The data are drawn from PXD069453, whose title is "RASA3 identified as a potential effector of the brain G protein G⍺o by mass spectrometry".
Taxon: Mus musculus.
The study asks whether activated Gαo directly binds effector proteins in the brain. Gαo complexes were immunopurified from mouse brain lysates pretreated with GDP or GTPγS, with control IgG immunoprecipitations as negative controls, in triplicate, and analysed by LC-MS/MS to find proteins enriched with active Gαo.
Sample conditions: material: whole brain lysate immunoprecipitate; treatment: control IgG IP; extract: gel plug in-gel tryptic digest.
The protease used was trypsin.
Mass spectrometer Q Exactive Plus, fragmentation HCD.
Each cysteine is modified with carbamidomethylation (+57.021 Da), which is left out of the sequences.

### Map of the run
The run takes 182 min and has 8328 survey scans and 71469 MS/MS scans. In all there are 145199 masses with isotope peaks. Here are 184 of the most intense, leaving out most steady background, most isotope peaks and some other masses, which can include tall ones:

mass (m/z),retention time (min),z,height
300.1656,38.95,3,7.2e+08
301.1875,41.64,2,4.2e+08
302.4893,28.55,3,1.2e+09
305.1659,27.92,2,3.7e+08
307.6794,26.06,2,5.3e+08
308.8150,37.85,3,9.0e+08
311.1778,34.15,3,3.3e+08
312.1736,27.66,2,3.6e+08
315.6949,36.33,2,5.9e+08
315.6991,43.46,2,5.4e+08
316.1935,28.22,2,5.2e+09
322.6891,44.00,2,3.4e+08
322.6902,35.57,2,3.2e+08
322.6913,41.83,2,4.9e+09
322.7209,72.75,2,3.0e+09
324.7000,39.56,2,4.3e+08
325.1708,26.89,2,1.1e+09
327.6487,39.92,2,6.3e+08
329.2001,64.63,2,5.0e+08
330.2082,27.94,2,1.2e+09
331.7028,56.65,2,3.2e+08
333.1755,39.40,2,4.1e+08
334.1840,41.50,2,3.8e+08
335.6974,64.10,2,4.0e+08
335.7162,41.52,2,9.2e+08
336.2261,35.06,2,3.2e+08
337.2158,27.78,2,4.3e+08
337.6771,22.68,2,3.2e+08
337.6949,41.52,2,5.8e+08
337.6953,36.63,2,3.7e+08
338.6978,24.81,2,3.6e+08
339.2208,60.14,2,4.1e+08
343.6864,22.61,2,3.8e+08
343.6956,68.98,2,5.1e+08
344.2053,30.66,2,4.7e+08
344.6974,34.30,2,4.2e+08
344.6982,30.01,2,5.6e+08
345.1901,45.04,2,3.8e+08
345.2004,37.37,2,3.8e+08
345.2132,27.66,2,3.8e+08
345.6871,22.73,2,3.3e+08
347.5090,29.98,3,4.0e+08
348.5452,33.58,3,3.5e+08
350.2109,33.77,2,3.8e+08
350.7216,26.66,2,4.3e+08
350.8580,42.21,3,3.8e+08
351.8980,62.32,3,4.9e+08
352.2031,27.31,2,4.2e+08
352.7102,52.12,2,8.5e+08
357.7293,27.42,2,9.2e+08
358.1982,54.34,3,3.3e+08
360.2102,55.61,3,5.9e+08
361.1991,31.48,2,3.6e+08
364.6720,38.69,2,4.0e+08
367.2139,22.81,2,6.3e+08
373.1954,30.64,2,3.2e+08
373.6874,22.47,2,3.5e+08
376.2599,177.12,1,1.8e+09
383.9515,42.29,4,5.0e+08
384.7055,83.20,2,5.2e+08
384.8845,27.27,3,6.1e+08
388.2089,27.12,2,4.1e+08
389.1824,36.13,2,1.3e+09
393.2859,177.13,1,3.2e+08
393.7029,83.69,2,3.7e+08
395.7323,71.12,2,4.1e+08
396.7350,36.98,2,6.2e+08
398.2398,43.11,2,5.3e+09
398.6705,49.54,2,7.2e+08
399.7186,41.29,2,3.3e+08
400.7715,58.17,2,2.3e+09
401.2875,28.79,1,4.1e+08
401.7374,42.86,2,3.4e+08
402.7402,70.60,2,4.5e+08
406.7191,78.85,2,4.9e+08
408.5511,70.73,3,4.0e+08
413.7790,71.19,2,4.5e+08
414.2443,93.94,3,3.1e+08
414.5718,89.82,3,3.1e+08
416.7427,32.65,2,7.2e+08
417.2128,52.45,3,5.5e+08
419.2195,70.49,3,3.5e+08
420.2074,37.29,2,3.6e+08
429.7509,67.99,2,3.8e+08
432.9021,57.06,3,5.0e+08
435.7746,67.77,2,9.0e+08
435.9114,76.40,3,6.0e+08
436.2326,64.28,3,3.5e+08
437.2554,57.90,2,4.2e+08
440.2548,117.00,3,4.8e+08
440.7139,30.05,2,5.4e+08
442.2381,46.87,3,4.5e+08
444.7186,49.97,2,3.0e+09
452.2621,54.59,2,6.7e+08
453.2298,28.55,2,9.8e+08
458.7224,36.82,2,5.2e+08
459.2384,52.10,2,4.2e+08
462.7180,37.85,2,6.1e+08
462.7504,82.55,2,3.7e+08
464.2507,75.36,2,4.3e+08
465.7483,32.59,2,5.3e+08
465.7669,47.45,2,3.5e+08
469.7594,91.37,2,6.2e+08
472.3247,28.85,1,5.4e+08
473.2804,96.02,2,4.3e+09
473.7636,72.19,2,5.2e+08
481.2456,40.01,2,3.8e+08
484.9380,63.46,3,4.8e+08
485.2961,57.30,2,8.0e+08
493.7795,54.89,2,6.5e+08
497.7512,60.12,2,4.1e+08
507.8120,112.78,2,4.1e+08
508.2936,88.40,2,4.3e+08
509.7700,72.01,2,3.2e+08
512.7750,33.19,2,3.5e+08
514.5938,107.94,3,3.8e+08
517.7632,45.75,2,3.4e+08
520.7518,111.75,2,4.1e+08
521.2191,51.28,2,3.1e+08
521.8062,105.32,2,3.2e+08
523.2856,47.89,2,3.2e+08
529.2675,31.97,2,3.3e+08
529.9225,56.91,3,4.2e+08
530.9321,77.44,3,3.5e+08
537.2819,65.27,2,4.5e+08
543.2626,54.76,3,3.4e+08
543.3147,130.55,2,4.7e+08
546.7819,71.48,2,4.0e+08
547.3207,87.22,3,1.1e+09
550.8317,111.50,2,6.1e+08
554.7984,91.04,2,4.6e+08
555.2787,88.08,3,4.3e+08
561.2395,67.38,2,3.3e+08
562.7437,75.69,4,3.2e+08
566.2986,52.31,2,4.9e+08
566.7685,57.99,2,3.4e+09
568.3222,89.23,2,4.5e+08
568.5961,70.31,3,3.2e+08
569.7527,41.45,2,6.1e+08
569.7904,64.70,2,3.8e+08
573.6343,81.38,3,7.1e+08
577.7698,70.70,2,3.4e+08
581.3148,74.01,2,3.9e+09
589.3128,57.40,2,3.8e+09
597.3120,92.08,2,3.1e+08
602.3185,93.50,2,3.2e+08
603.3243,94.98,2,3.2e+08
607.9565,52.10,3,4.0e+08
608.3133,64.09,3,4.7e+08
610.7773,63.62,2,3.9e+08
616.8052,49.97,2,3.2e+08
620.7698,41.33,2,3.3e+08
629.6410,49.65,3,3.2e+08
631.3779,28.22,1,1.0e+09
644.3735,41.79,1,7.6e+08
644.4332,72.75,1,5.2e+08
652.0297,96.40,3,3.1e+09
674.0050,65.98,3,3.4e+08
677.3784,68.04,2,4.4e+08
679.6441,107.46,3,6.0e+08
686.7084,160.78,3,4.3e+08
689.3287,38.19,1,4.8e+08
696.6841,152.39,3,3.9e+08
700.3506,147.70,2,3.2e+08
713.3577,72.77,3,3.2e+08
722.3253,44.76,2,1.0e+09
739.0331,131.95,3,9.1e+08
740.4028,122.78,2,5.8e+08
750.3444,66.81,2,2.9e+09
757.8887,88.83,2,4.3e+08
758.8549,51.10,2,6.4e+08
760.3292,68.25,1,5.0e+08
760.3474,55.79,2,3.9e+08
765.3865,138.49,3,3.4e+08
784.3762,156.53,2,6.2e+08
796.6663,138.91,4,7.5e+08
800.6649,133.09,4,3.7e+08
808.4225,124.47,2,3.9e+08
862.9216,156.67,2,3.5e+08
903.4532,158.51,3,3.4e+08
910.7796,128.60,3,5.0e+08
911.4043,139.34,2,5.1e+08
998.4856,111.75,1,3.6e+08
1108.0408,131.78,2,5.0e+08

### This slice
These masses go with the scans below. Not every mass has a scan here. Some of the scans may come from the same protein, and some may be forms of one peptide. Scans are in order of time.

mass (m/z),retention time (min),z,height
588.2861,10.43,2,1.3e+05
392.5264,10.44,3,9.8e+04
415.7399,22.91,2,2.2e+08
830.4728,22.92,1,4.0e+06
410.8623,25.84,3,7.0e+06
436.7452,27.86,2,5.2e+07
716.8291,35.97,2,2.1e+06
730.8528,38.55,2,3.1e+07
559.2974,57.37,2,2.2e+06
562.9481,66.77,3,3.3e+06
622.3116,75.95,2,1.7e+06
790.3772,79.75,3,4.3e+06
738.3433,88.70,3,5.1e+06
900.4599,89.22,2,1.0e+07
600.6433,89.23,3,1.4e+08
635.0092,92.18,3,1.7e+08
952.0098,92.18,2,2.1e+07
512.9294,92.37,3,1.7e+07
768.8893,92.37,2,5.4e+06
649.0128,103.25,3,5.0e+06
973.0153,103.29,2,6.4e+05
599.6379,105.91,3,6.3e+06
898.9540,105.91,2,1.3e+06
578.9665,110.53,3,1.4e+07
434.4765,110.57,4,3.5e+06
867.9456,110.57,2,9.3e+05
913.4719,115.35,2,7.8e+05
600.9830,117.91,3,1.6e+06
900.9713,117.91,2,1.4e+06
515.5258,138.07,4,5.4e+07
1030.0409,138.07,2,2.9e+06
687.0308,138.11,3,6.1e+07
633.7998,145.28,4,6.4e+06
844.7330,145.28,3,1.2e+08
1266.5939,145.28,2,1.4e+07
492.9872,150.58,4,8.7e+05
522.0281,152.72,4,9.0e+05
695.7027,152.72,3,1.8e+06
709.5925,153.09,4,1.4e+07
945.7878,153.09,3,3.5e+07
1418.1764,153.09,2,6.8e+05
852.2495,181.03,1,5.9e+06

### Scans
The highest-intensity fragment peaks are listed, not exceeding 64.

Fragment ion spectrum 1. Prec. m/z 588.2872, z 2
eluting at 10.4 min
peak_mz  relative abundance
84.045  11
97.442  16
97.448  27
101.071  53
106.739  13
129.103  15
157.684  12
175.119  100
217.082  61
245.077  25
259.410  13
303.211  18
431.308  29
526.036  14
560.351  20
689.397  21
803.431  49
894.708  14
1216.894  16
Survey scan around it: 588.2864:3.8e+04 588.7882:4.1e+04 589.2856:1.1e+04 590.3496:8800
Candidate: DEQNEEKKR - high, 99%
Protein: Myosin-10 (Myh10, Q61879)
Assignments: 84.045: imm. E-H2O, 101.071: imm. Q, 175.119: y1, 217.082: a2, 245.077: b2, 303.211: y2, 431.308: y3, 560.351: y4, 689.397: y5, 803.431: y6

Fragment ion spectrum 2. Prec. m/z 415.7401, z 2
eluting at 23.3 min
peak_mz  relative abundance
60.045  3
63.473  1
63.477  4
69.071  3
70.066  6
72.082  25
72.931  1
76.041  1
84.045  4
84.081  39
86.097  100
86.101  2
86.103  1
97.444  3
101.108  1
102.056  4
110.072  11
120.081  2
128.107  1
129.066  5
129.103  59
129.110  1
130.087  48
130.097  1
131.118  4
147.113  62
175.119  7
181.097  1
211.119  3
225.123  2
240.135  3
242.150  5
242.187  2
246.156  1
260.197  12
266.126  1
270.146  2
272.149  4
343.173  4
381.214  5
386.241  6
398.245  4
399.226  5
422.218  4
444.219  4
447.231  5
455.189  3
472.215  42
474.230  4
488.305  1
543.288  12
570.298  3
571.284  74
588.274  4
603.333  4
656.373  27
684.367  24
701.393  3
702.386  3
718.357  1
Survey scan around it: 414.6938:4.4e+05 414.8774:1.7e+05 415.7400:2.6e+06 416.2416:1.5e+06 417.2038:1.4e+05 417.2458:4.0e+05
Candidate: ARDEVIK - high, 99%
Protein: Myosin-10 (Myh10, Q61879)
Assignments: 72.082: imm. V, 84.045: imm. E-H2O, 84.081: imm. K-NH3, 86.097: imm. L/I, 101.108: imm. K, 102.056: imm. E, 129.103: y1-H2O, 130.087: y1-NH3, 147.113: y1, 211.119: b2-NH3, 242.187: y2-H2O, 260.197: y2, 343.173: b3, 444.219: a4, 455.189: b4-NH3, 472.215: b4, 488.305: y4, 543.288: a5, 571.284: b5, 603.333: y5, 656.373: a6, 684.367: b6

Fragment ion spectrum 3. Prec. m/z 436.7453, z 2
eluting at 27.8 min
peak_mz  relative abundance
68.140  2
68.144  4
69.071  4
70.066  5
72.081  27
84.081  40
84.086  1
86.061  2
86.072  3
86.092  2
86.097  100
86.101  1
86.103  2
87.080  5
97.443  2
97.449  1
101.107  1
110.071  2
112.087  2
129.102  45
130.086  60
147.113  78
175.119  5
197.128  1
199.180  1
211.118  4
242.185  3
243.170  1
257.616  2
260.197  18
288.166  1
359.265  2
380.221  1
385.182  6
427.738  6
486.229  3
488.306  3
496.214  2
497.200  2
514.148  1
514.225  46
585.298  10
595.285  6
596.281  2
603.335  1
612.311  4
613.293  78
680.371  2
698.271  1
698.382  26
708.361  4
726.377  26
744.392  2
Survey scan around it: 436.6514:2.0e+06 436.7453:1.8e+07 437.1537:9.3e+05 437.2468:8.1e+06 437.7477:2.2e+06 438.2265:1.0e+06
Relative to scan 2, this peptide measures about 42.01 Da heavier. The peaks in common include scan 2's y1, y2, y4 and y5. Shifted by that mass: scan 2's b3 to 385.182, b4 to 514.225, b5 to 613.293, b6 to 726.377.
Candidate: [+42.0106]-ARDEVIK - fairly high, 90%
Protein: Myosin-10 (Myh10, Q61879)
Assignments: 72.081: imm. V, 84.081: imm. K-NH3, 86.061: a1, 86.097: imm. L/I, 101.107: imm. K, 112.087: imm. R-NH3, 129.102: y1-H2O, 130.086: y1-NH3, 147.113: y1, 242.185: y2-H2O, 243.170: y2-NH3, 257.616: b4++, 260.197: y2, 359.265: y3, 380.221: y6++, 385.182: b3, 427.738: precursor-H2O++, 486.229: a4, 488.306: y4, 496.214: b4-H2O, 497.200: b4-NH3, 514.225: b4, 585.298: a5, 595.285: b5-H2O, 603.335: y5, 613.293: b5, 698.382: a6, 708.361: b6-H2O, 726.377: b6

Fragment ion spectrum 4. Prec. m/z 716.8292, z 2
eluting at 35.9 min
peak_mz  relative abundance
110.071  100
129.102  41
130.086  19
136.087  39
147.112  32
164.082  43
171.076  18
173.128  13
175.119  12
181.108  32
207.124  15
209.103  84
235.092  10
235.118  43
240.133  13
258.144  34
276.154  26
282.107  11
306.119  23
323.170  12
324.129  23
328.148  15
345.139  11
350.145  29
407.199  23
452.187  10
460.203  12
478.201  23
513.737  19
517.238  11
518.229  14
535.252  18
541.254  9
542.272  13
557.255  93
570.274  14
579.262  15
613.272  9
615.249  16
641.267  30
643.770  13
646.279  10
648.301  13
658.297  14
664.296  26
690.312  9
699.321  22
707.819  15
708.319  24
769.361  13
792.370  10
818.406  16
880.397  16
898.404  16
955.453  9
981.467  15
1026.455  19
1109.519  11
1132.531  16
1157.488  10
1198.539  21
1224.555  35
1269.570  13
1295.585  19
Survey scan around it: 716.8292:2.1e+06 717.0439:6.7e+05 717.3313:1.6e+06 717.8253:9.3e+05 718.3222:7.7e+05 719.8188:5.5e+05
Candidate: unassigned

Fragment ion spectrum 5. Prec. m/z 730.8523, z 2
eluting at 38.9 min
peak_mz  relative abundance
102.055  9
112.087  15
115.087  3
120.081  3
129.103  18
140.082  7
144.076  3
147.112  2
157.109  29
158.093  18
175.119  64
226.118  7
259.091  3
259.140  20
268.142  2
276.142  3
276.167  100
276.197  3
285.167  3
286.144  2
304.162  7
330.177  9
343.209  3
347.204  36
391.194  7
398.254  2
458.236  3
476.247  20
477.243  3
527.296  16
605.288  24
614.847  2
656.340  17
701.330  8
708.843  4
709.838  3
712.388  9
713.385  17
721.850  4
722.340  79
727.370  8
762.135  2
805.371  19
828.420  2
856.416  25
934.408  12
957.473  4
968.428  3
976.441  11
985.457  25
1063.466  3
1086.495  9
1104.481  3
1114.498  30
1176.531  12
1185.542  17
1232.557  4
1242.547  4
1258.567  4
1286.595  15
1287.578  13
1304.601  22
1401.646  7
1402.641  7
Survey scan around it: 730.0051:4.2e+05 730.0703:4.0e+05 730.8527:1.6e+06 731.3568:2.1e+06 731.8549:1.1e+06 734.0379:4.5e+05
Candidate: RQLEEAEEEATR - high, 99%
Protein: Myosin-10 (Myh10, Q61879)
Assignments: 102.055: imm. E, 112.087: imm. R-NH3, 157.109: y1-H2O, 158.093: y1-NH3, 175.119: y1, 259.091: int. EE, 259.140: y2-NH3, 268.142: b2-NH3, 276.167: y2, 285.167: b2, 330.177: y3-NH3, 347.204: y3, 398.254: b3, 458.236: y4-H2O, 476.247: y4, 527.296: b4, 605.288: y5, 656.340: b5, 721.850: precursor-H2O++, 722.340: precursor-NH3++, 727.370: b6, 805.371: y7, 828.420: a7, 856.416: b7, 934.408: y8, 968.428: b8-NH3, 985.457: b8, 1063.466: y9, 1114.498: b9, 1176.531: y10, 1185.542: b10, 1286.595: b11, 1287.578: y11-NH3, 1304.601: y11

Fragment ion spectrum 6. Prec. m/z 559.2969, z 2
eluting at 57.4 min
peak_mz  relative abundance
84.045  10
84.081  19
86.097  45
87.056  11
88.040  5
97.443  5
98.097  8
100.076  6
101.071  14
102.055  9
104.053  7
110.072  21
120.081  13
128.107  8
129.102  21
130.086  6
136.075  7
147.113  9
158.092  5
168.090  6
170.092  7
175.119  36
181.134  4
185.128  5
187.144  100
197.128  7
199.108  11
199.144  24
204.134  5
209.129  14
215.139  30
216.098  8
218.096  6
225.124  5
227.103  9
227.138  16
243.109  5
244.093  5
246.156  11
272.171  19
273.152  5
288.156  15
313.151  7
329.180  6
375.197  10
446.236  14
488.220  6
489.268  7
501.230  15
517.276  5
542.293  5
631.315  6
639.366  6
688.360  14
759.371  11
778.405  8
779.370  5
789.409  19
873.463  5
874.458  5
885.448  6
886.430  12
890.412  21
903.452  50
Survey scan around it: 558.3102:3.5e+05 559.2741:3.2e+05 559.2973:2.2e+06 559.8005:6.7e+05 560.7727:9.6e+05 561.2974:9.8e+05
Candidate: TLNTELAAER - high, 99%
Protein: Myosin-10 (Myh10, Q61879)
Assignments: 84.045: imm. E-H2O, 86.097: imm. L/I, 87.056: imm. N, 102.055: imm. E, 158.092: y1-NH3, 175.119: y1, 185.128: int. LA, 187.144: a2, 197.128: b2-H2O, 215.139: b2, 216.098: int. NT, 329.180: b3, 375.197: y3, 446.236: y4, 542.293: y5-NH3, 688.360: y6, 789.409: y7, 885.448: y8-H2O, 886.430: y8-NH3, 903.452: y8

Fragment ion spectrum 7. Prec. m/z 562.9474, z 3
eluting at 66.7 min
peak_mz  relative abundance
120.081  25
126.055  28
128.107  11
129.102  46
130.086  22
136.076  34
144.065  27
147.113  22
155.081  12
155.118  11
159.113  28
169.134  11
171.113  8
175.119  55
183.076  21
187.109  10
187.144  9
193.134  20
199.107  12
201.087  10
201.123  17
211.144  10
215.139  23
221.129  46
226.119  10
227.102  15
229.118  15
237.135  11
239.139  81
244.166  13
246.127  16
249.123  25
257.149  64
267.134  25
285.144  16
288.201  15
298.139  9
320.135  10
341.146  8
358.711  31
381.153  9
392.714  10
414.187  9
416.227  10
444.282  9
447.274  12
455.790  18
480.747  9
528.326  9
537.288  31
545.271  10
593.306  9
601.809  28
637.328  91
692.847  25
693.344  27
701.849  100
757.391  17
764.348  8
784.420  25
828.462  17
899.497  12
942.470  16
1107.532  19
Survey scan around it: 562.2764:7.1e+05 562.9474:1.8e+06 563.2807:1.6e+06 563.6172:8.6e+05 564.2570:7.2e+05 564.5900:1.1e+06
Candidate: [+42.0106]-ELEAELEDERKQR - medium, 80%
Protein: Myosin-10 (Myh10, Q61879), if the peptide is right
Assignments: 144.065: a1, 175.119: y1, 183.076: int. EA-H2O, 201.087: int. EA, 257.149: a2, 267.134: b2-H2O, 285.144: b2, 358.711: y5++, 414.187: b3, 416.227: y6++, 480.747: y7++, 537.288: y8++, 601.809: y9++, 637.328: y10++, 701.849: y11++, 942.470: y7-H2O

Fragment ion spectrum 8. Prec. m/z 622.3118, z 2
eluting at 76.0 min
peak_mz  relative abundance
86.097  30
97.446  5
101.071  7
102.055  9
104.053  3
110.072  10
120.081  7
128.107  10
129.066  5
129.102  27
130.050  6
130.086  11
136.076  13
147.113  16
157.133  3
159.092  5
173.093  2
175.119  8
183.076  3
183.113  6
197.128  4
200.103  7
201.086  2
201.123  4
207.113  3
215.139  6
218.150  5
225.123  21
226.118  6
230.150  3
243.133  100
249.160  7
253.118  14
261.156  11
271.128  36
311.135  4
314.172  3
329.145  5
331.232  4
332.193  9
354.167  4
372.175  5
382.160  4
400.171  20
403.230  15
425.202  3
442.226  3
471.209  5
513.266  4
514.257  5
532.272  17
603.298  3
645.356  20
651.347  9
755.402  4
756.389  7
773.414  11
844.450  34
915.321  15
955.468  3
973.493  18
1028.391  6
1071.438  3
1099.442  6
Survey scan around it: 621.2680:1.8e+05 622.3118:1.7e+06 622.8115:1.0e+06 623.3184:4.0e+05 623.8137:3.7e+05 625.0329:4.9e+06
Candidate: [+42.0106]-DLEAQIEAANK - medium, 70%
Protein: Myosin-10 (Myh10, Q61879), if the peptide is right
Assignments: 86.097: imm. L/I, 101.071: imm. Q, 102.055: imm. E, 129.102: y1-H2O, 130.050: a1, 130.086: y1-NH3, 147.113: y1, 173.093: int. EA-CO, 183.076: int. EA-H2O, 200.103: int. AQ, 201.086: int. EA, 243.133: a2, 253.118: b2-H2O, 261.156: y2, 271.128: b2, 311.135: int. EAQ-H2O, 314.172: int. LEA, 329.145: int. EAQ, 332.193: y3, 372.175: a3, 382.160: b3-H2O, 400.171: b3, 403.230: y4, 442.226: int. LEAQ, 471.209: b4, 514.257: y5-H2O, 532.272: y5, 645.356: y6, 755.402: y7-H2O, 756.389: y7-NH3, 773.414: y7, 844.450: y8, 973.493: y9

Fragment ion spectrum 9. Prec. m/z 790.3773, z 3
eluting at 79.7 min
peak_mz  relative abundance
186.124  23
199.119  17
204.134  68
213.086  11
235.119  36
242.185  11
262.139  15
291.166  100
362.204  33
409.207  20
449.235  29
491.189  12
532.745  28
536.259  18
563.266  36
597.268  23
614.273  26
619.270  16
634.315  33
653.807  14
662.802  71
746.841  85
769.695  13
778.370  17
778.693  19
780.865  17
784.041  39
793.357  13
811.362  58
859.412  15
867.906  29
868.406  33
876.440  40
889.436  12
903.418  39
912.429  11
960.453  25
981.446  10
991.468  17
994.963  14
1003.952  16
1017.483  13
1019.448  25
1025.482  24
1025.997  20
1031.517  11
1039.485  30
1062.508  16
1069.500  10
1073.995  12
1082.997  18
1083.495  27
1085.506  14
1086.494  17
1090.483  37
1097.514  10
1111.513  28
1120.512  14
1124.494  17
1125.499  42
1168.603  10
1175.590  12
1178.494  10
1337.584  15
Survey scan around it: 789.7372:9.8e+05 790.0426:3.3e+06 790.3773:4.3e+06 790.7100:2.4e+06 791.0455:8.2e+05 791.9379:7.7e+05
Candidate: [+43.0058]-RHAEQERDELADEIANSASGK - low, 40%
Protein: Myosin-10 (Myh10, Q61879), if the peptide is right
Assignments: 186.124: y2-H2O, 204.134: y2, 291.166: y3, 362.204: y4, 449.235: y5, 634.315: y7, 859.412: y9-NH3, 868.406: b14++, 876.440: y9, 981.446: y18++, 991.468: y10, 1062.508: y11, 1083.495: b19++, 1085.506: y20++, 1175.590: y12

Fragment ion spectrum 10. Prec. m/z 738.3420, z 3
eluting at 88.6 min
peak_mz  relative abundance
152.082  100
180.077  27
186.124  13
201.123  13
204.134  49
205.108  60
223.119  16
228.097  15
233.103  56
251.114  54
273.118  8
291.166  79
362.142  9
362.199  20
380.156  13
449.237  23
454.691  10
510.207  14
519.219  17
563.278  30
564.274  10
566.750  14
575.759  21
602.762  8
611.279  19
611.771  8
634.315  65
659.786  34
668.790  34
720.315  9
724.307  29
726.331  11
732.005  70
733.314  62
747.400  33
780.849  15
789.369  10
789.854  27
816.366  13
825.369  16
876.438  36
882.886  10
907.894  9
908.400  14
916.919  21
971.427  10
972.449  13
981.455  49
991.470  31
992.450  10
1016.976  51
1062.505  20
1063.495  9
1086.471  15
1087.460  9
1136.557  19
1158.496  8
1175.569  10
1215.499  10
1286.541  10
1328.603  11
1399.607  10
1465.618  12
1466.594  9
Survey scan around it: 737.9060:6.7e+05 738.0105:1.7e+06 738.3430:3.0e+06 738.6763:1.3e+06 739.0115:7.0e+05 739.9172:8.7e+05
Candidate: [+43.0058]-HAEQERDELADEIANSASGK - medium, 70%
Protein: Myosin-10 (Myh10, Q61879), if the peptide is right
Assignments: 186.124: y2-H2O, 204.134: y2, 273.118: int. ANS, 291.166: y3, 362.199: y4, 449.237: y5, 563.278: y6, 602.762: b10-H2O++, 611.771: b10++, 634.315: y7, 747.400: y8, 876.438: y9, 882.886: b15++, 916.919: y17++, 972.449: y18-H2O++, 981.455: y18++, 991.470: y10, 1016.976: y19++, 1062.505: y11, 1175.569: y12, 1466.594: b12

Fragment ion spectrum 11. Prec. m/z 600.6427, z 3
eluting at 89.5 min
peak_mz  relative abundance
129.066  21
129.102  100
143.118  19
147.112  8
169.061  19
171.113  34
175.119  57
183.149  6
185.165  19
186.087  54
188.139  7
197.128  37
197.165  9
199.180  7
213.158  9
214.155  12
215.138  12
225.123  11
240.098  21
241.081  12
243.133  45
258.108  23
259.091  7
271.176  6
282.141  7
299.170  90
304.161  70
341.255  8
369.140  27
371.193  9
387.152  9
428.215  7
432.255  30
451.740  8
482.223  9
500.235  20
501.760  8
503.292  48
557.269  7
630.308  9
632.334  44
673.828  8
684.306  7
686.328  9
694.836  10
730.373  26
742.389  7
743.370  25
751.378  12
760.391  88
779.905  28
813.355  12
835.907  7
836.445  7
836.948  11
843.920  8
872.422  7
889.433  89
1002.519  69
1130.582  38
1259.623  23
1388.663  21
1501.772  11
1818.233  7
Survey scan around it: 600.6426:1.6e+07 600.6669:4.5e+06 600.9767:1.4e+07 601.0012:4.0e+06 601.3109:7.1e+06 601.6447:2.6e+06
Candidate: IGQLEEQLEQEAKER - high, 99%
Protein: Myosin-10 (Myh10, Q61879)
Assignments: 143.118: a2, 171.113: b2, 175.119: y1, 186.087: int. GQ, 215.138: int. LE-CO, 225.123: int. LE-H2O, 240.098: int. EQ-H2O, 241.081: int. EE-H2O, 243.133: int. LE, 258.108: int. EQ, 259.091: int. EE, 271.176: a3, 282.141: b3-NH3, 299.170: b3, 304.161: y2, 369.140: int. EEQ-H2O, 371.193: int. QLE, 387.152: int. EEQ, 428.215: int. GQLE, 432.255: y3, 500.235: int. QLEE, 501.760: y8++, 503.292: y4, 630.308: y10++, 632.334: y5, 686.328: y11-NH3++, 694.836: y11++, 742.389: y6-H2O, 743.370: y6-NH3, 751.378: y12++, 760.391: y6, 843.920: y14++, 872.422: y7-NH3, 889.433: y7, 1002.519: y8, 1130.582: y9, 1259.623: y10, 1388.663: y11

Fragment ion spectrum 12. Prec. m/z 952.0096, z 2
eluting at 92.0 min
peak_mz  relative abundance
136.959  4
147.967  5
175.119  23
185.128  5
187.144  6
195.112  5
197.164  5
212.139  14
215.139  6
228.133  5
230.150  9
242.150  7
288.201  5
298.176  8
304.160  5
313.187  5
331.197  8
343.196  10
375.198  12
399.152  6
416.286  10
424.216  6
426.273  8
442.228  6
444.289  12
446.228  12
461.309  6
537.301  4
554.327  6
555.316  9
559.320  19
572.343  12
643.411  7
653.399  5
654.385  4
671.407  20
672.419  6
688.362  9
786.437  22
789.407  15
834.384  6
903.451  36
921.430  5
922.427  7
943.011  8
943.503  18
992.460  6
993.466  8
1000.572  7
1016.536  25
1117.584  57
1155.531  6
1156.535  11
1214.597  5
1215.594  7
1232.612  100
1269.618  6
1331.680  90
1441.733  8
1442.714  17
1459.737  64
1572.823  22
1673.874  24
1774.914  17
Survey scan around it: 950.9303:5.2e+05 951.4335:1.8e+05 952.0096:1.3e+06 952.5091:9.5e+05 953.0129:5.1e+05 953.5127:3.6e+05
Compared with scan 6, the neutral mass is about 785.43 Da heavier. The peaks in common include scan 6's y1, y3, y6, y7 and y8. Moved by the same mass: that scan's b2 to 1000.572 (b9 here).
Candidate: KTTLQVDTLNTELAAER - high, 99%
Protein: Myosin-10 (Myh10, Q61879)
Assignments: 175.119: y1, 185.128: int. LA, 187.144: int. TL-CO, 212.139: b2-H2O, 215.139: int. TL, 228.133: int. QV, 230.150: b2, 242.150: int. LQ, 304.160: y2, 313.187: b3-H2O, 331.197: b3, 343.196: int. TLQ, 375.198: y3, 426.273: b4-H2O, 554.327: b5-H2O, 555.316: b5-NH3, 559.320: y5, 572.343: b5, 643.411: a6, 653.399: b6-H2O, 654.385: b6-NH3, 671.407: b6, 688.362: y6, 786.437: b7, 789.407: y7, 903.451: y8, 943.011: precursor-H2O++, 943.503: precursor-NH3++, 1000.572: b9, 1016.536: y9, 1117.584: y10, 1214.597: y11-H2O, 1215.594: y11-NH3, 1232.612: y11, 1331.680: y12, 1441.733: y13-H2O, 1442.714: y13-NH3, 1459.737: y13, 1572.823: y14, 1673.874: y15, 1774.914: y16

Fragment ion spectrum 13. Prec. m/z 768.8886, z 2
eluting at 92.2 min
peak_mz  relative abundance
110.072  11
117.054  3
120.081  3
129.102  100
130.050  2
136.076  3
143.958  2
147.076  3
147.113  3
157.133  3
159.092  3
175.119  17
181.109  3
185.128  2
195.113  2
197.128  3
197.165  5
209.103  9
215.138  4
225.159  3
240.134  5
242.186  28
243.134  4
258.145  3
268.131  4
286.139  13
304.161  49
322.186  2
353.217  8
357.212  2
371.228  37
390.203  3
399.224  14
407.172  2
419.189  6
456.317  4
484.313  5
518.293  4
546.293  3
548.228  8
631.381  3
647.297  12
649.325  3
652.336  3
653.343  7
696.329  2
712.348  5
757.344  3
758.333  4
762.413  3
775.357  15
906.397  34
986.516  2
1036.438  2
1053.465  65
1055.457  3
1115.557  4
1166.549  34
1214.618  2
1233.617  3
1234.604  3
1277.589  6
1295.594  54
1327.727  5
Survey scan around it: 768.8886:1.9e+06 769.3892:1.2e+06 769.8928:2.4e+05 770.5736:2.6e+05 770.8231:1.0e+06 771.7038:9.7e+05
Candidate: LKEIFMQVEDER - high, 99%
Protein: Myosin-10 (Myh10, Q61879)
Assignments: 120.081: imm. F, 175.119: y1, 215.138: int. EI-CO, 225.159: b2-NH3, 240.134: int. KE-H2O, 242.186: b2, 243.134: int. EI, 258.145: int. KE, 304.161: y2, 353.217: b3-H2O, 371.228: b3, 390.203: int. EIF, 407.172: int. FMQ, 419.189: y3, 456.317: a4, 484.313: b4, 518.293: int. KEIF, 548.228: y4, 631.381: b5, 647.297: y5, 712.348: y11++, 757.344: y6-H2O, 758.333: y6-NH3, 775.357: y6, 906.397: y7, 1036.438: y8-NH3, 1053.465: y8, 1166.549: y9, 1233.617: b10, 1277.589: y10-H2O, 1295.594: y10

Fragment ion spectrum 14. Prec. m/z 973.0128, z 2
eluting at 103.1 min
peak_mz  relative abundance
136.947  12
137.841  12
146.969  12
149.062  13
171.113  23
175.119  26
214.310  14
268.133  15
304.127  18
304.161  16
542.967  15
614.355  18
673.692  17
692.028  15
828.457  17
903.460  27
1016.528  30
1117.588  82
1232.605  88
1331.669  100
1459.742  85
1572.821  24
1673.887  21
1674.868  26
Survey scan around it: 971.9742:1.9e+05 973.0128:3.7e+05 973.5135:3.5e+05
Relative to scan 12, the neutral mass is about 42.01 Da heavier. The peaks in common include that scan's y8, y9, y10, y11, y12, y13, y14 and y15. Moved by the same mass: scan 12's b5 to 614.355, b7 to 828.457.
Candidate: [+42.0106]-KTTLQVDTLNTELAAER - fairly high, 90%
Protein: Myosin-10 (Myh10, Q61879)
Assignments: 171.113: b1, 175.119: y1, 304.161: y2, 614.355: b5, 828.457: b7, 903.460: y8, 1016.528: y9, 1117.588: y10, 1232.605: y11, 1331.669: y12, 1459.742: y13, 1572.821: y14, 1673.887: y15

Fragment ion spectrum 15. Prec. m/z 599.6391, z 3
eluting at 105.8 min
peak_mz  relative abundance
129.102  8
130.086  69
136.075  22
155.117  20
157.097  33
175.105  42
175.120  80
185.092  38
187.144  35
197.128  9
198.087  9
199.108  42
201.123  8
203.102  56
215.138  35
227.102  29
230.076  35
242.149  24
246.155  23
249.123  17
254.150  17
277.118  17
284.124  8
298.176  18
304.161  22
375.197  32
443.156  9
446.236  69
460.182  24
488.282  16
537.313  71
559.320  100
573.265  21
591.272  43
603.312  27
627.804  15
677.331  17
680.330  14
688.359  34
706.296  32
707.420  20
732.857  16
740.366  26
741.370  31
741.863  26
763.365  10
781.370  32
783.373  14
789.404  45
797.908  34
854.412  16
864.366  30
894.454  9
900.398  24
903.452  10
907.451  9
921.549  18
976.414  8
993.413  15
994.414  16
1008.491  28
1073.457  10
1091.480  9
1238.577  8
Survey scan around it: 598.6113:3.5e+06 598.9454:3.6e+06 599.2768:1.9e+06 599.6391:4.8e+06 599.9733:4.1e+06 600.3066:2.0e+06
Against scan 12, the neutral mass is about 106.11 Da lighter. The peaks in common include scan 12's y1, y2, y3, y5, y6, y7 and y8. Moved by the same mass: that scan's b7 to 680.330 (b6 here), b9 to 894.454 (b8 here).
Candidate: TTLQVDTLNTELAAER with a sodium ion in place of a proton (+21.982 Da) (unlocalised) - fairly high, 90%
Protein: Myosin-10 (Myh10, Q61879)
Assignments: 175.105: a2, 175.120: y1, 185.092: b2-H2O, 187.144: int. TL-CO, 197.128: int. TL-H2O, 203.102: b2, 215.138: int. TL, 242.149: int. LQ, 298.176: b3-H2O, 304.161: y2, 375.197: y3, 446.236: y4, 559.320: y5, 627.804: y11++, 677.331: y12++, 680.330: b6, 688.359: y6, 732.857: y13-NH3++, 741.370: y13++, 763.365: b7-H2O, 781.370: b7, 789.404: y7, 797.908: y14++, 894.454: b8, 903.452: y8, 1008.491: b9, 1238.577: b11

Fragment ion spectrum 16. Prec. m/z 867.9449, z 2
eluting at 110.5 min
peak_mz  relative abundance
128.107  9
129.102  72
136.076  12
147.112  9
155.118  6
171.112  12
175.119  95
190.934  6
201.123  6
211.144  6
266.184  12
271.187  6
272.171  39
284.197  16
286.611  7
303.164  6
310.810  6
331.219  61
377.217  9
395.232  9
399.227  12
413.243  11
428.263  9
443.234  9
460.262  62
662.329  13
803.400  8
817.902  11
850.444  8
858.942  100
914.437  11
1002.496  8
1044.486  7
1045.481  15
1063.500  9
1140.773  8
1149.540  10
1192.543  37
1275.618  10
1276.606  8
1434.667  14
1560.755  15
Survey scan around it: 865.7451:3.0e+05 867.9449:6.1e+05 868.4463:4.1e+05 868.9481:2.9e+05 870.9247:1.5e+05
Candidate: [+42.0106]-LKEIFMQVEDERR - fairly high, 85%
Protein: Myosin-10 (Myh10, Q61879)
Assignments: 128.107: a1, 175.119: y1, 266.184: b2-H2O, 284.197: b2, 331.219: y2, 395.232: b3-H2O, 413.243: b3, 443.234: y3-NH3, 460.262: y3, 803.400: y6, 858.942: precursor-H2O++, 914.437: y7-NH3, 1044.486: y8-H2O, 1045.481: y8-NH3, 1192.543: y9-NH3, 1275.618: b10, 1434.667: y11-NH3, 1560.755: b12

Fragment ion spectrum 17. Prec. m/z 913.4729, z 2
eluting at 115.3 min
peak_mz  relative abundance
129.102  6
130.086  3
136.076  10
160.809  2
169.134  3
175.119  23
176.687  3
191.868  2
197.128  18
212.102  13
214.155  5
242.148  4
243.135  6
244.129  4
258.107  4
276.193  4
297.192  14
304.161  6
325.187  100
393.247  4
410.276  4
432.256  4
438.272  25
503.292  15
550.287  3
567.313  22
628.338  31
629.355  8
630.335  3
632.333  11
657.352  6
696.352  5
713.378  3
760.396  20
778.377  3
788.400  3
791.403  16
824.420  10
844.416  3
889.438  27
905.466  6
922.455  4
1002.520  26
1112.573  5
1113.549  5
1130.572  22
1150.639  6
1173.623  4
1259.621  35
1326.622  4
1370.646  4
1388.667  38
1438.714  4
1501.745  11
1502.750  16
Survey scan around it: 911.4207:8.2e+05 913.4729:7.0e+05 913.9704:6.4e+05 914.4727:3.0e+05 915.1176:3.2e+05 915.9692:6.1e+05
Against scan 11, this peptide measures about 26.02 Da heavier. Shared peaks include that scan's y4, y5, y6, y7, y8, y9, y10 and y11. Shifted by that mass: that scan's b3 to 325.187.
Candidate: [+26.0157]-IGQLEEQLEQEAKER - fairly high, 90%
Protein: Myosin-10 (Myh10, Q61879)
Assignments: 169.134: a2, 175.119: y1, 197.128: b2, 214.155: int. QL-CO, 242.148: int. QL, 243.135: int. LE, 258.107: int. EQ, 297.192: a3, 304.161: y2, 325.187: b3, 410.276: a4, 432.256: y3, 438.272: b4, 503.292: y4, 550.287: b5-NH3, 567.313: b5, 632.333: y5, 696.352: b6, 760.396: y6, 824.420: b7, 889.438: y7, 1002.520: y8, 1112.573: y9-H2O, 1113.549: y9-NH3, 1130.572: y9, 1259.621: y10, 1370.646: y11-H2O, 1388.667: y11, 1501.745: y12, 1502.750: y12 M+1

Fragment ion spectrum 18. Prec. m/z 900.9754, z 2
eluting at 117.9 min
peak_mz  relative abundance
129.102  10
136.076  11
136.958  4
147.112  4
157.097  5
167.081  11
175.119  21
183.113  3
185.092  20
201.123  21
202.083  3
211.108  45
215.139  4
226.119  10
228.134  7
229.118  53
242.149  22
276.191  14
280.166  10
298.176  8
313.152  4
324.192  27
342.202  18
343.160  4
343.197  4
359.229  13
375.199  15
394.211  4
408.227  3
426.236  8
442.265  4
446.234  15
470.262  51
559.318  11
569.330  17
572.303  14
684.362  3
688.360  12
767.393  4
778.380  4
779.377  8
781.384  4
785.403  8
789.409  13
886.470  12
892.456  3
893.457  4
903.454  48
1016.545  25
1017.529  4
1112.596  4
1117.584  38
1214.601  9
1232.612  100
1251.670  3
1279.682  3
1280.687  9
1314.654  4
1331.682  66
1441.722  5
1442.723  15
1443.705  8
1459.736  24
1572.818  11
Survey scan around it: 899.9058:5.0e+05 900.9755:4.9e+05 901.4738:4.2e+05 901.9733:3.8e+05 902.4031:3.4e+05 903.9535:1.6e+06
Against scan 15, this peptide measures about 4.04 Da heavier. Shared peaks include scan 15's y1, y3, y4, y5, y6, y7 and y8. Shifted by that mass: that scan's b6 to 684.362, b7 to 785.403.
Candidate: [+26.0157]-TTLQVDTLNTELAAER - fairly high, 90%
Protein: Myosin-10 (Myh10, Q61879)
Assignments: 175.119: y1, 201.123: a2, 211.108: b2-H2O, 215.139: int. TL, 228.134: int. QV, 229.118: b2, 242.149: int. LQ, 324.192: b3-H2O, 342.202: b3, 343.160: int. QVD, 343.197: int. TLQ, 375.199: y3, 442.265: a4, 446.234: y4, 470.262: b4, 559.318: y5, 569.330: b5, 684.362: b6, 688.360: y6, 767.393: b7-H2O, 785.403: b7, 789.409: y7, 892.456: precursor-NH3++, 903.454: y8, 1016.545: y9, 1117.584: y10, 1214.601: y11-H2O, 1232.612: y11, 1314.654: y12-NH3, 1331.682: y12, 1441.722: y13-H2O, 1442.723: y13-NH3, 1459.736: y13, 1572.818: y14

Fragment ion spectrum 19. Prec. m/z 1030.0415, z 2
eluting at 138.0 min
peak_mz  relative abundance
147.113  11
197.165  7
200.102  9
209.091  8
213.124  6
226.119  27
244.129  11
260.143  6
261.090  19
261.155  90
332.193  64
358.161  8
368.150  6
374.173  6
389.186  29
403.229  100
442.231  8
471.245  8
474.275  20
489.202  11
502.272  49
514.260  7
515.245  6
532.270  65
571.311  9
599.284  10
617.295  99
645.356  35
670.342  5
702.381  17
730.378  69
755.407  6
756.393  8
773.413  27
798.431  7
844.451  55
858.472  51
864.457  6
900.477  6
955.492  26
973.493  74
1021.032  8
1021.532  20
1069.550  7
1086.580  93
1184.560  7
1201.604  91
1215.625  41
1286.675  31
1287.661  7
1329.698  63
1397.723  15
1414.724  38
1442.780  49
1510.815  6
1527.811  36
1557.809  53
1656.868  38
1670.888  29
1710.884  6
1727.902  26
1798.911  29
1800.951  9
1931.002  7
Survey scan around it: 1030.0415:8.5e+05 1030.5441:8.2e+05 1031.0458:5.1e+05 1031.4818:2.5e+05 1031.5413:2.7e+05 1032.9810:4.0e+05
Candidate: KMEIDLKDLEAQIEAANK - high, 99%
Protein: Myosin-10 (Myh10, Q61879)
Assignments: 147.113: y1, 200.102: int. AQ, 244.129: y2-NH3, 260.143: b2, 261.090: int. ME, 261.155: y2, 332.193: y3, 358.161: int. EID, 374.173: int. MEI, 389.186: b3, 403.229: y4, 442.231: int. LEAQ, 471.245: int. EIDL, 474.275: a4, 489.202: int. MEID, 502.272: b4, 514.260: y5-H2O, 515.245: y5-NH3, 532.270: y5, 599.284: b5-H2O, 617.295: b5, 645.356: y6, 702.381: a6, 730.378: b6, 755.407: y7-H2O, 756.393: y7-NH3, 773.413: y7, 844.451: y8, 858.472: b7, 864.457: b15++, 900.477: y16++, 955.492: b8-H2O, 973.493: b8, 1021.032: precursor-H2O++, 1021.532: precursor-NH3++, 1069.550: b9-NH3, 1086.580: b9, 1184.560: y11-NH3, 1201.604: y11, 1215.625: b10, 1286.675: b11, 1329.698: y12, 1414.724: b12, 1442.780: y13, 1527.811: b13, 1557.809: y14, 1656.868: b14, 1670.888: y15, 1710.884: b15-NH3, 1727.902: b15, 1798.911: b16, 1931.002: y17

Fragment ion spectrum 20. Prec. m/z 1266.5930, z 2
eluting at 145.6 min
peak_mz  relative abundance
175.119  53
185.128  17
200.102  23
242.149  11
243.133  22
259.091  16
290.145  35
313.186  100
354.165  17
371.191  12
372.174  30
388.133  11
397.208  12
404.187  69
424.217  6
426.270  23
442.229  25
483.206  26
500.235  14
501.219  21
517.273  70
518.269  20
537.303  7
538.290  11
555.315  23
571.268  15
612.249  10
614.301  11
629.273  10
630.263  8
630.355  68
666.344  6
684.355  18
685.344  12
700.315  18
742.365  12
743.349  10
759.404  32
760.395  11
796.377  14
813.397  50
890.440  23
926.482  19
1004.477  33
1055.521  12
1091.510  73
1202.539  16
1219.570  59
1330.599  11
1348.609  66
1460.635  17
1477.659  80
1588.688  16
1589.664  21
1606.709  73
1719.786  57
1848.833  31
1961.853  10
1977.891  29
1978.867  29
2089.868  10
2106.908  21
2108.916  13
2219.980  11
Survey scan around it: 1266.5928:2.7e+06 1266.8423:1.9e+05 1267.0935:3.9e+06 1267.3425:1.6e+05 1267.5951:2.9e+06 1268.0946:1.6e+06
Candidate: IAQLEEELEEEQSNMELLNDR - high, 99%
Protein: Myosin-10 (Myh10, Q61879)
Assignments: 175.119: y1, 185.128: b2, 200.102: int. AQ, 242.149: int. QL, 243.133: int. LE, 259.091: int. EE, 290.145: y2, 313.186: b3, 354.165: int. LEE-H2O, 371.191: int. QLE, 372.174: int. LEE, 388.133: int. EEE, 404.187: y3, 426.270: b4, 442.229: int. AQLE, 500.235: int. QLEE, 501.219: int. LEEE, 517.273: y4, 537.303: b5-H2O, 538.290: b5-NH3, 555.315: b5, 630.355: y5, 666.344: b6-H2O, 684.355: b6, 742.365: y6-NH3, 759.404: y6, 796.377: b7-NH3, 813.397: b7, 890.440: y7, 926.482: b8, 1004.477: y8, 1055.521: b9, 1091.510: y9, 1202.539: y10-NH3, 1219.570: y10, 1330.599: y11-H2O, 1348.609: y11, 1460.635: y12-NH3, 1477.659: y12, 1588.688: y13-H2O, 1589.664: y13-NH3, 1606.709: y13, 1719.786: y14, 1848.833: y15, 1977.891: y16, 2089.868: y17-NH3, 2106.908: y17, 2219.980: y18

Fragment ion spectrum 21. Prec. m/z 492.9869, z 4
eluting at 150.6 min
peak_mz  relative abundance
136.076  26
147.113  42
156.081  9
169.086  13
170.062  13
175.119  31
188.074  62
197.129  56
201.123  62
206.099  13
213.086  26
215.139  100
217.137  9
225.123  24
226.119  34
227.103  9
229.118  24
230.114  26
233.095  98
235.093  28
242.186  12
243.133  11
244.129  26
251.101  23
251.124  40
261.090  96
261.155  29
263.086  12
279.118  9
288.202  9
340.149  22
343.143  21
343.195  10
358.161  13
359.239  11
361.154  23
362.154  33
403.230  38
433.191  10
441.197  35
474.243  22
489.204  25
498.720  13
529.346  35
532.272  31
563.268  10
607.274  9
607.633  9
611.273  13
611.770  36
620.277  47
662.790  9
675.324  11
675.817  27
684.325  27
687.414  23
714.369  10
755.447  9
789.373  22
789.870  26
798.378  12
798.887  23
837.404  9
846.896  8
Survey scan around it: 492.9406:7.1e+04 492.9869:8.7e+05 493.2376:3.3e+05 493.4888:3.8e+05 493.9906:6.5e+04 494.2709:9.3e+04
Compared with scan 19, this peptide measures about 90.15 Da lighter. The peaks in common include scan 19's y1, y2, y4 and y5.
Candidate: MEIDLKDLEAQIEAANK plus a calcium ion in place of two protons (+37.947 Da), site not determined - fairly high, 90%
Protein: Myosin-10 (Myh10, Q61879)
Assignments: 147.113: y1, 233.095: a2, 244.129: y2-NH3, 261.090: b2, 261.155: y2, 340.149: int. EID-H2O, 358.161: int. EID, 403.230: y4, 489.204: b4, 532.272: y5, 611.273: y11-H2O++, 611.770: y11-NH3++, 620.277: y11++, 662.790: b11++, 675.324: y12-H2O++, 675.817: y12-NH3++, 684.325: y12++, 789.373: y14-H2O++, 789.870: y14-NH3++, 798.378: y14++

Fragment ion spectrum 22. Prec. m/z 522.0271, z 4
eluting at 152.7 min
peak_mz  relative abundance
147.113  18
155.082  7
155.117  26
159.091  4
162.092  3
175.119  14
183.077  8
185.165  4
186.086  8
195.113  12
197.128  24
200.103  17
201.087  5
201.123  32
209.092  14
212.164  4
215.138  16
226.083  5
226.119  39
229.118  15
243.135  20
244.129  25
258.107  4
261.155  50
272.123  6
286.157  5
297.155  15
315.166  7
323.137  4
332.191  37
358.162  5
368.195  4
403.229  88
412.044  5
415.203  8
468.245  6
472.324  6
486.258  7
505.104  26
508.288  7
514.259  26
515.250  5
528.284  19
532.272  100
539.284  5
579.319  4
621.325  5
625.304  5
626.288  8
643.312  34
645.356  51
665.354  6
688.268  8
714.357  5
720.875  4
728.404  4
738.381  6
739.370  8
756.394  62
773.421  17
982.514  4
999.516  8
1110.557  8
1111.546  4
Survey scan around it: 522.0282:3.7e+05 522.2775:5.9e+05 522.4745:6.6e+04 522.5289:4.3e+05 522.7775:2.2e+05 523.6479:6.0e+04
Against scan 19, the neutral mass is about 26.01 Da heavier. Shared peaks include that scan's y1, y2, y3, y4, y5, y6 and y7. Moved by the same mass: that scan's b2 to 286.157, b3 to 415.203, b4 to 528.284, b5 to 643.312, b6 to 756.394.
Candidate: [+26.0157]-KMEIDLKDLEAQIEAANK - fairly high, 90%
Protein: Myosin-10 (Myh10, Q61879)
Assignments: 147.113: y1, 155.117: b1, 183.077: int. EA-H2O, 186.086: int. AN, 200.103: int. AQ, 201.087: int. EA, 201.123: int. ID-CO, 215.138: int. EI-CO, 229.118: int. ID, 243.135: int. EI, 244.129: y2-NH3, 261.155: y2, 272.123: int. EAA, 286.157: b2, 315.166: y3-NH3, 332.191: y3, 358.162: int. EID, 403.229: y4, 415.203: b3, 486.258: int. KDLE, 514.259: y5-H2O, 515.250: y5-NH3, 528.284: b4, 532.272: y5, 621.325: b10++, 625.304: b5-H2O, 626.288: b5-NH3, 643.312: b5, 645.356: y6, 665.354: y12++, 720.875: b12++, 728.404: a6, 738.381: b6-H2O, 739.370: b6-NH3, 756.394: b6, 773.421: y7, 999.516: b8

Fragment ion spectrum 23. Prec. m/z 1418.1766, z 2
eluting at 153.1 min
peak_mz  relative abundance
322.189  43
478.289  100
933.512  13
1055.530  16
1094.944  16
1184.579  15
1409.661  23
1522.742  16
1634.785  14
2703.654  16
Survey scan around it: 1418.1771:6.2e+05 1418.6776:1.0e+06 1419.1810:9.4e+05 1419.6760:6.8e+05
Against scan 20, the neutral mass is about 303.17 Da heavier. Shared peaks include that scan's b9. Moved by the same mass: that scan's y1 to 478.289 (y3 here), y10 to 1522.742 (y12 here).
Candidate: IAQLEEELEEEQSNMELLNDRFR - fairly high, 90%
Protein: Myosin-10 (Myh10, Q61879)
Assignments: 322.189: y2, 478.289: y3, 1055.530: b9, 1184.579: b10, 1409.661: precursor-NH3++, 1522.742: y12, 1634.785: y13-NH3

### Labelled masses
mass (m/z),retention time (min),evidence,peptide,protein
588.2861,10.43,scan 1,DEQNEEKKR,Myh10
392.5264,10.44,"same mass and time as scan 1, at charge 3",DEQNEEKKR,Myh10
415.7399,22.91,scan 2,ARDEVIK,Myh10
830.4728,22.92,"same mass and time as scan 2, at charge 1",ARDEVIK,Myh10
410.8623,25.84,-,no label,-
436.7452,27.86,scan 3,[+42.0106]-ARDEVIK,Myh10
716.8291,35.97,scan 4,no label,-
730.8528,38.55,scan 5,RQLEEAEEEATR,Myh10
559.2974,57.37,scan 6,TLNTELAAER,Myh10
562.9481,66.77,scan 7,[+42.0106]-ELEAELEDERKQR (uncertain),"Myh10, if the peptide is right"
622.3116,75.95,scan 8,[+42.0106]-DLEAQIEAANK (uncertain),"Myh10, if the peptide is right"
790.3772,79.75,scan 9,[+43.0058]-RHAEQERDELADEIANSASGK (only a guess),"Myh10, if the peptide is right"
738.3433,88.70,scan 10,[+43.0058]-HAEQERDELADEIANSASGK (uncertain),"Myh10, if the peptide is right"
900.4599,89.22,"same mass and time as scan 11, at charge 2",IGQLEEQLEQEAKER,Myh10
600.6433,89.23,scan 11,IGQLEEQLEQEAKER,Myh10
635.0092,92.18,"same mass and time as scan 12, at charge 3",KTTLQVDTLNTELAAER,Myh10
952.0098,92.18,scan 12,KTTLQVDTLNTELAAER,Myh10
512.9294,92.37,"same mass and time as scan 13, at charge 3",LKEIFMQVEDER,Myh10
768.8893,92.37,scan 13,LKEIFMQVEDER,Myh10
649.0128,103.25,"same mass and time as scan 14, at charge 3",[+42.0106]-KTTLQVDTLNTELAAER,Myh10
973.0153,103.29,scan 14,[+42.0106]-KTTLQVDTLNTELAAER,Myh10
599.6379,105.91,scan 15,TTLQVDTLNTELAAER with a sodium ion in place of a proton (+21.982 Da) (unlocalised),Myh10
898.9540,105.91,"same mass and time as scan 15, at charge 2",TTLQVDTLNTELAAER + a sodium ion in place of a proton (+21.982 Da) (site open),Myh10
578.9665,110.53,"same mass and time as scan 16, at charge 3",[+42.0106]-LKEIFMQVEDERR,Myh10
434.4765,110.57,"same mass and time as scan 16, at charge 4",[+42.0106]-LKEIFMQVEDERR,Myh10
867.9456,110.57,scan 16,[+42.0106]-LKEIFMQVEDERR,Myh10
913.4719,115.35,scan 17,[+26.0157]-IGQLEEQLEQEAKER,Myh10
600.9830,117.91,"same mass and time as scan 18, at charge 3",[+26.0157]-TTLQVDTLNTELAAER,Myh10
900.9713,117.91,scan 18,[+26.0157]-TTLQVDTLNTELAAER,Myh10
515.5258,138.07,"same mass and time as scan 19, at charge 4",KMEIDLKDLEAQIEAANK,Myh10
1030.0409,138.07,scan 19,KMEIDLKDLEAQIEAANK,Myh10
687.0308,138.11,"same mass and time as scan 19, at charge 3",KMEIDLKDLEAQIEAANK,Myh10
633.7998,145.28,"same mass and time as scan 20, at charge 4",IAQLEEELEEEQSNMELLNDR,Myh10
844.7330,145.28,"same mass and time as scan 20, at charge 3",IAQLEEELEEEQSNMELLNDR,Myh10
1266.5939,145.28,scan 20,IAQLEEELEEEQSNMELLNDR,Myh10
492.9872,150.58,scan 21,"MEIDLKDLEAQIEAANK plus a calcium ion in place of two protons (+37.947 Da), site not determined",Myh10
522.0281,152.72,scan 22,[+26.0157]-KMEIDLKDLEAQIEAANK,Myh10
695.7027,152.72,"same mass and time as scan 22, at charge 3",[+26.0157]-KMEIDLKDLEAQIEAANK,Myh10
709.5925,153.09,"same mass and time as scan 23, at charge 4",IAQLEEELEEEQSNMELLNDRFR,Myh10
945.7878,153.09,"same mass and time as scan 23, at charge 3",IAQLEEELEEEQSNMELLNDRFR,Myh10
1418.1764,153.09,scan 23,IAQLEEELEEEQSNMELLNDRFR,Myh10
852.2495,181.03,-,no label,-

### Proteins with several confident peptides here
- Scans 1, 2, 3, 5, 6, 11, 12, 13, 14, 15, 16, 17, 18, 19, 20, 21, 22 and 23: 13 peptides of Myosin-10 (Myh10, Q61879). These scans cover residues 1584-1592, 1621-1645, 1738-1777, 1823-1837, 1851-1863 and 1884-1895 of its 1976 residues. Scans 7, 8, 9 and 10 may belong here too.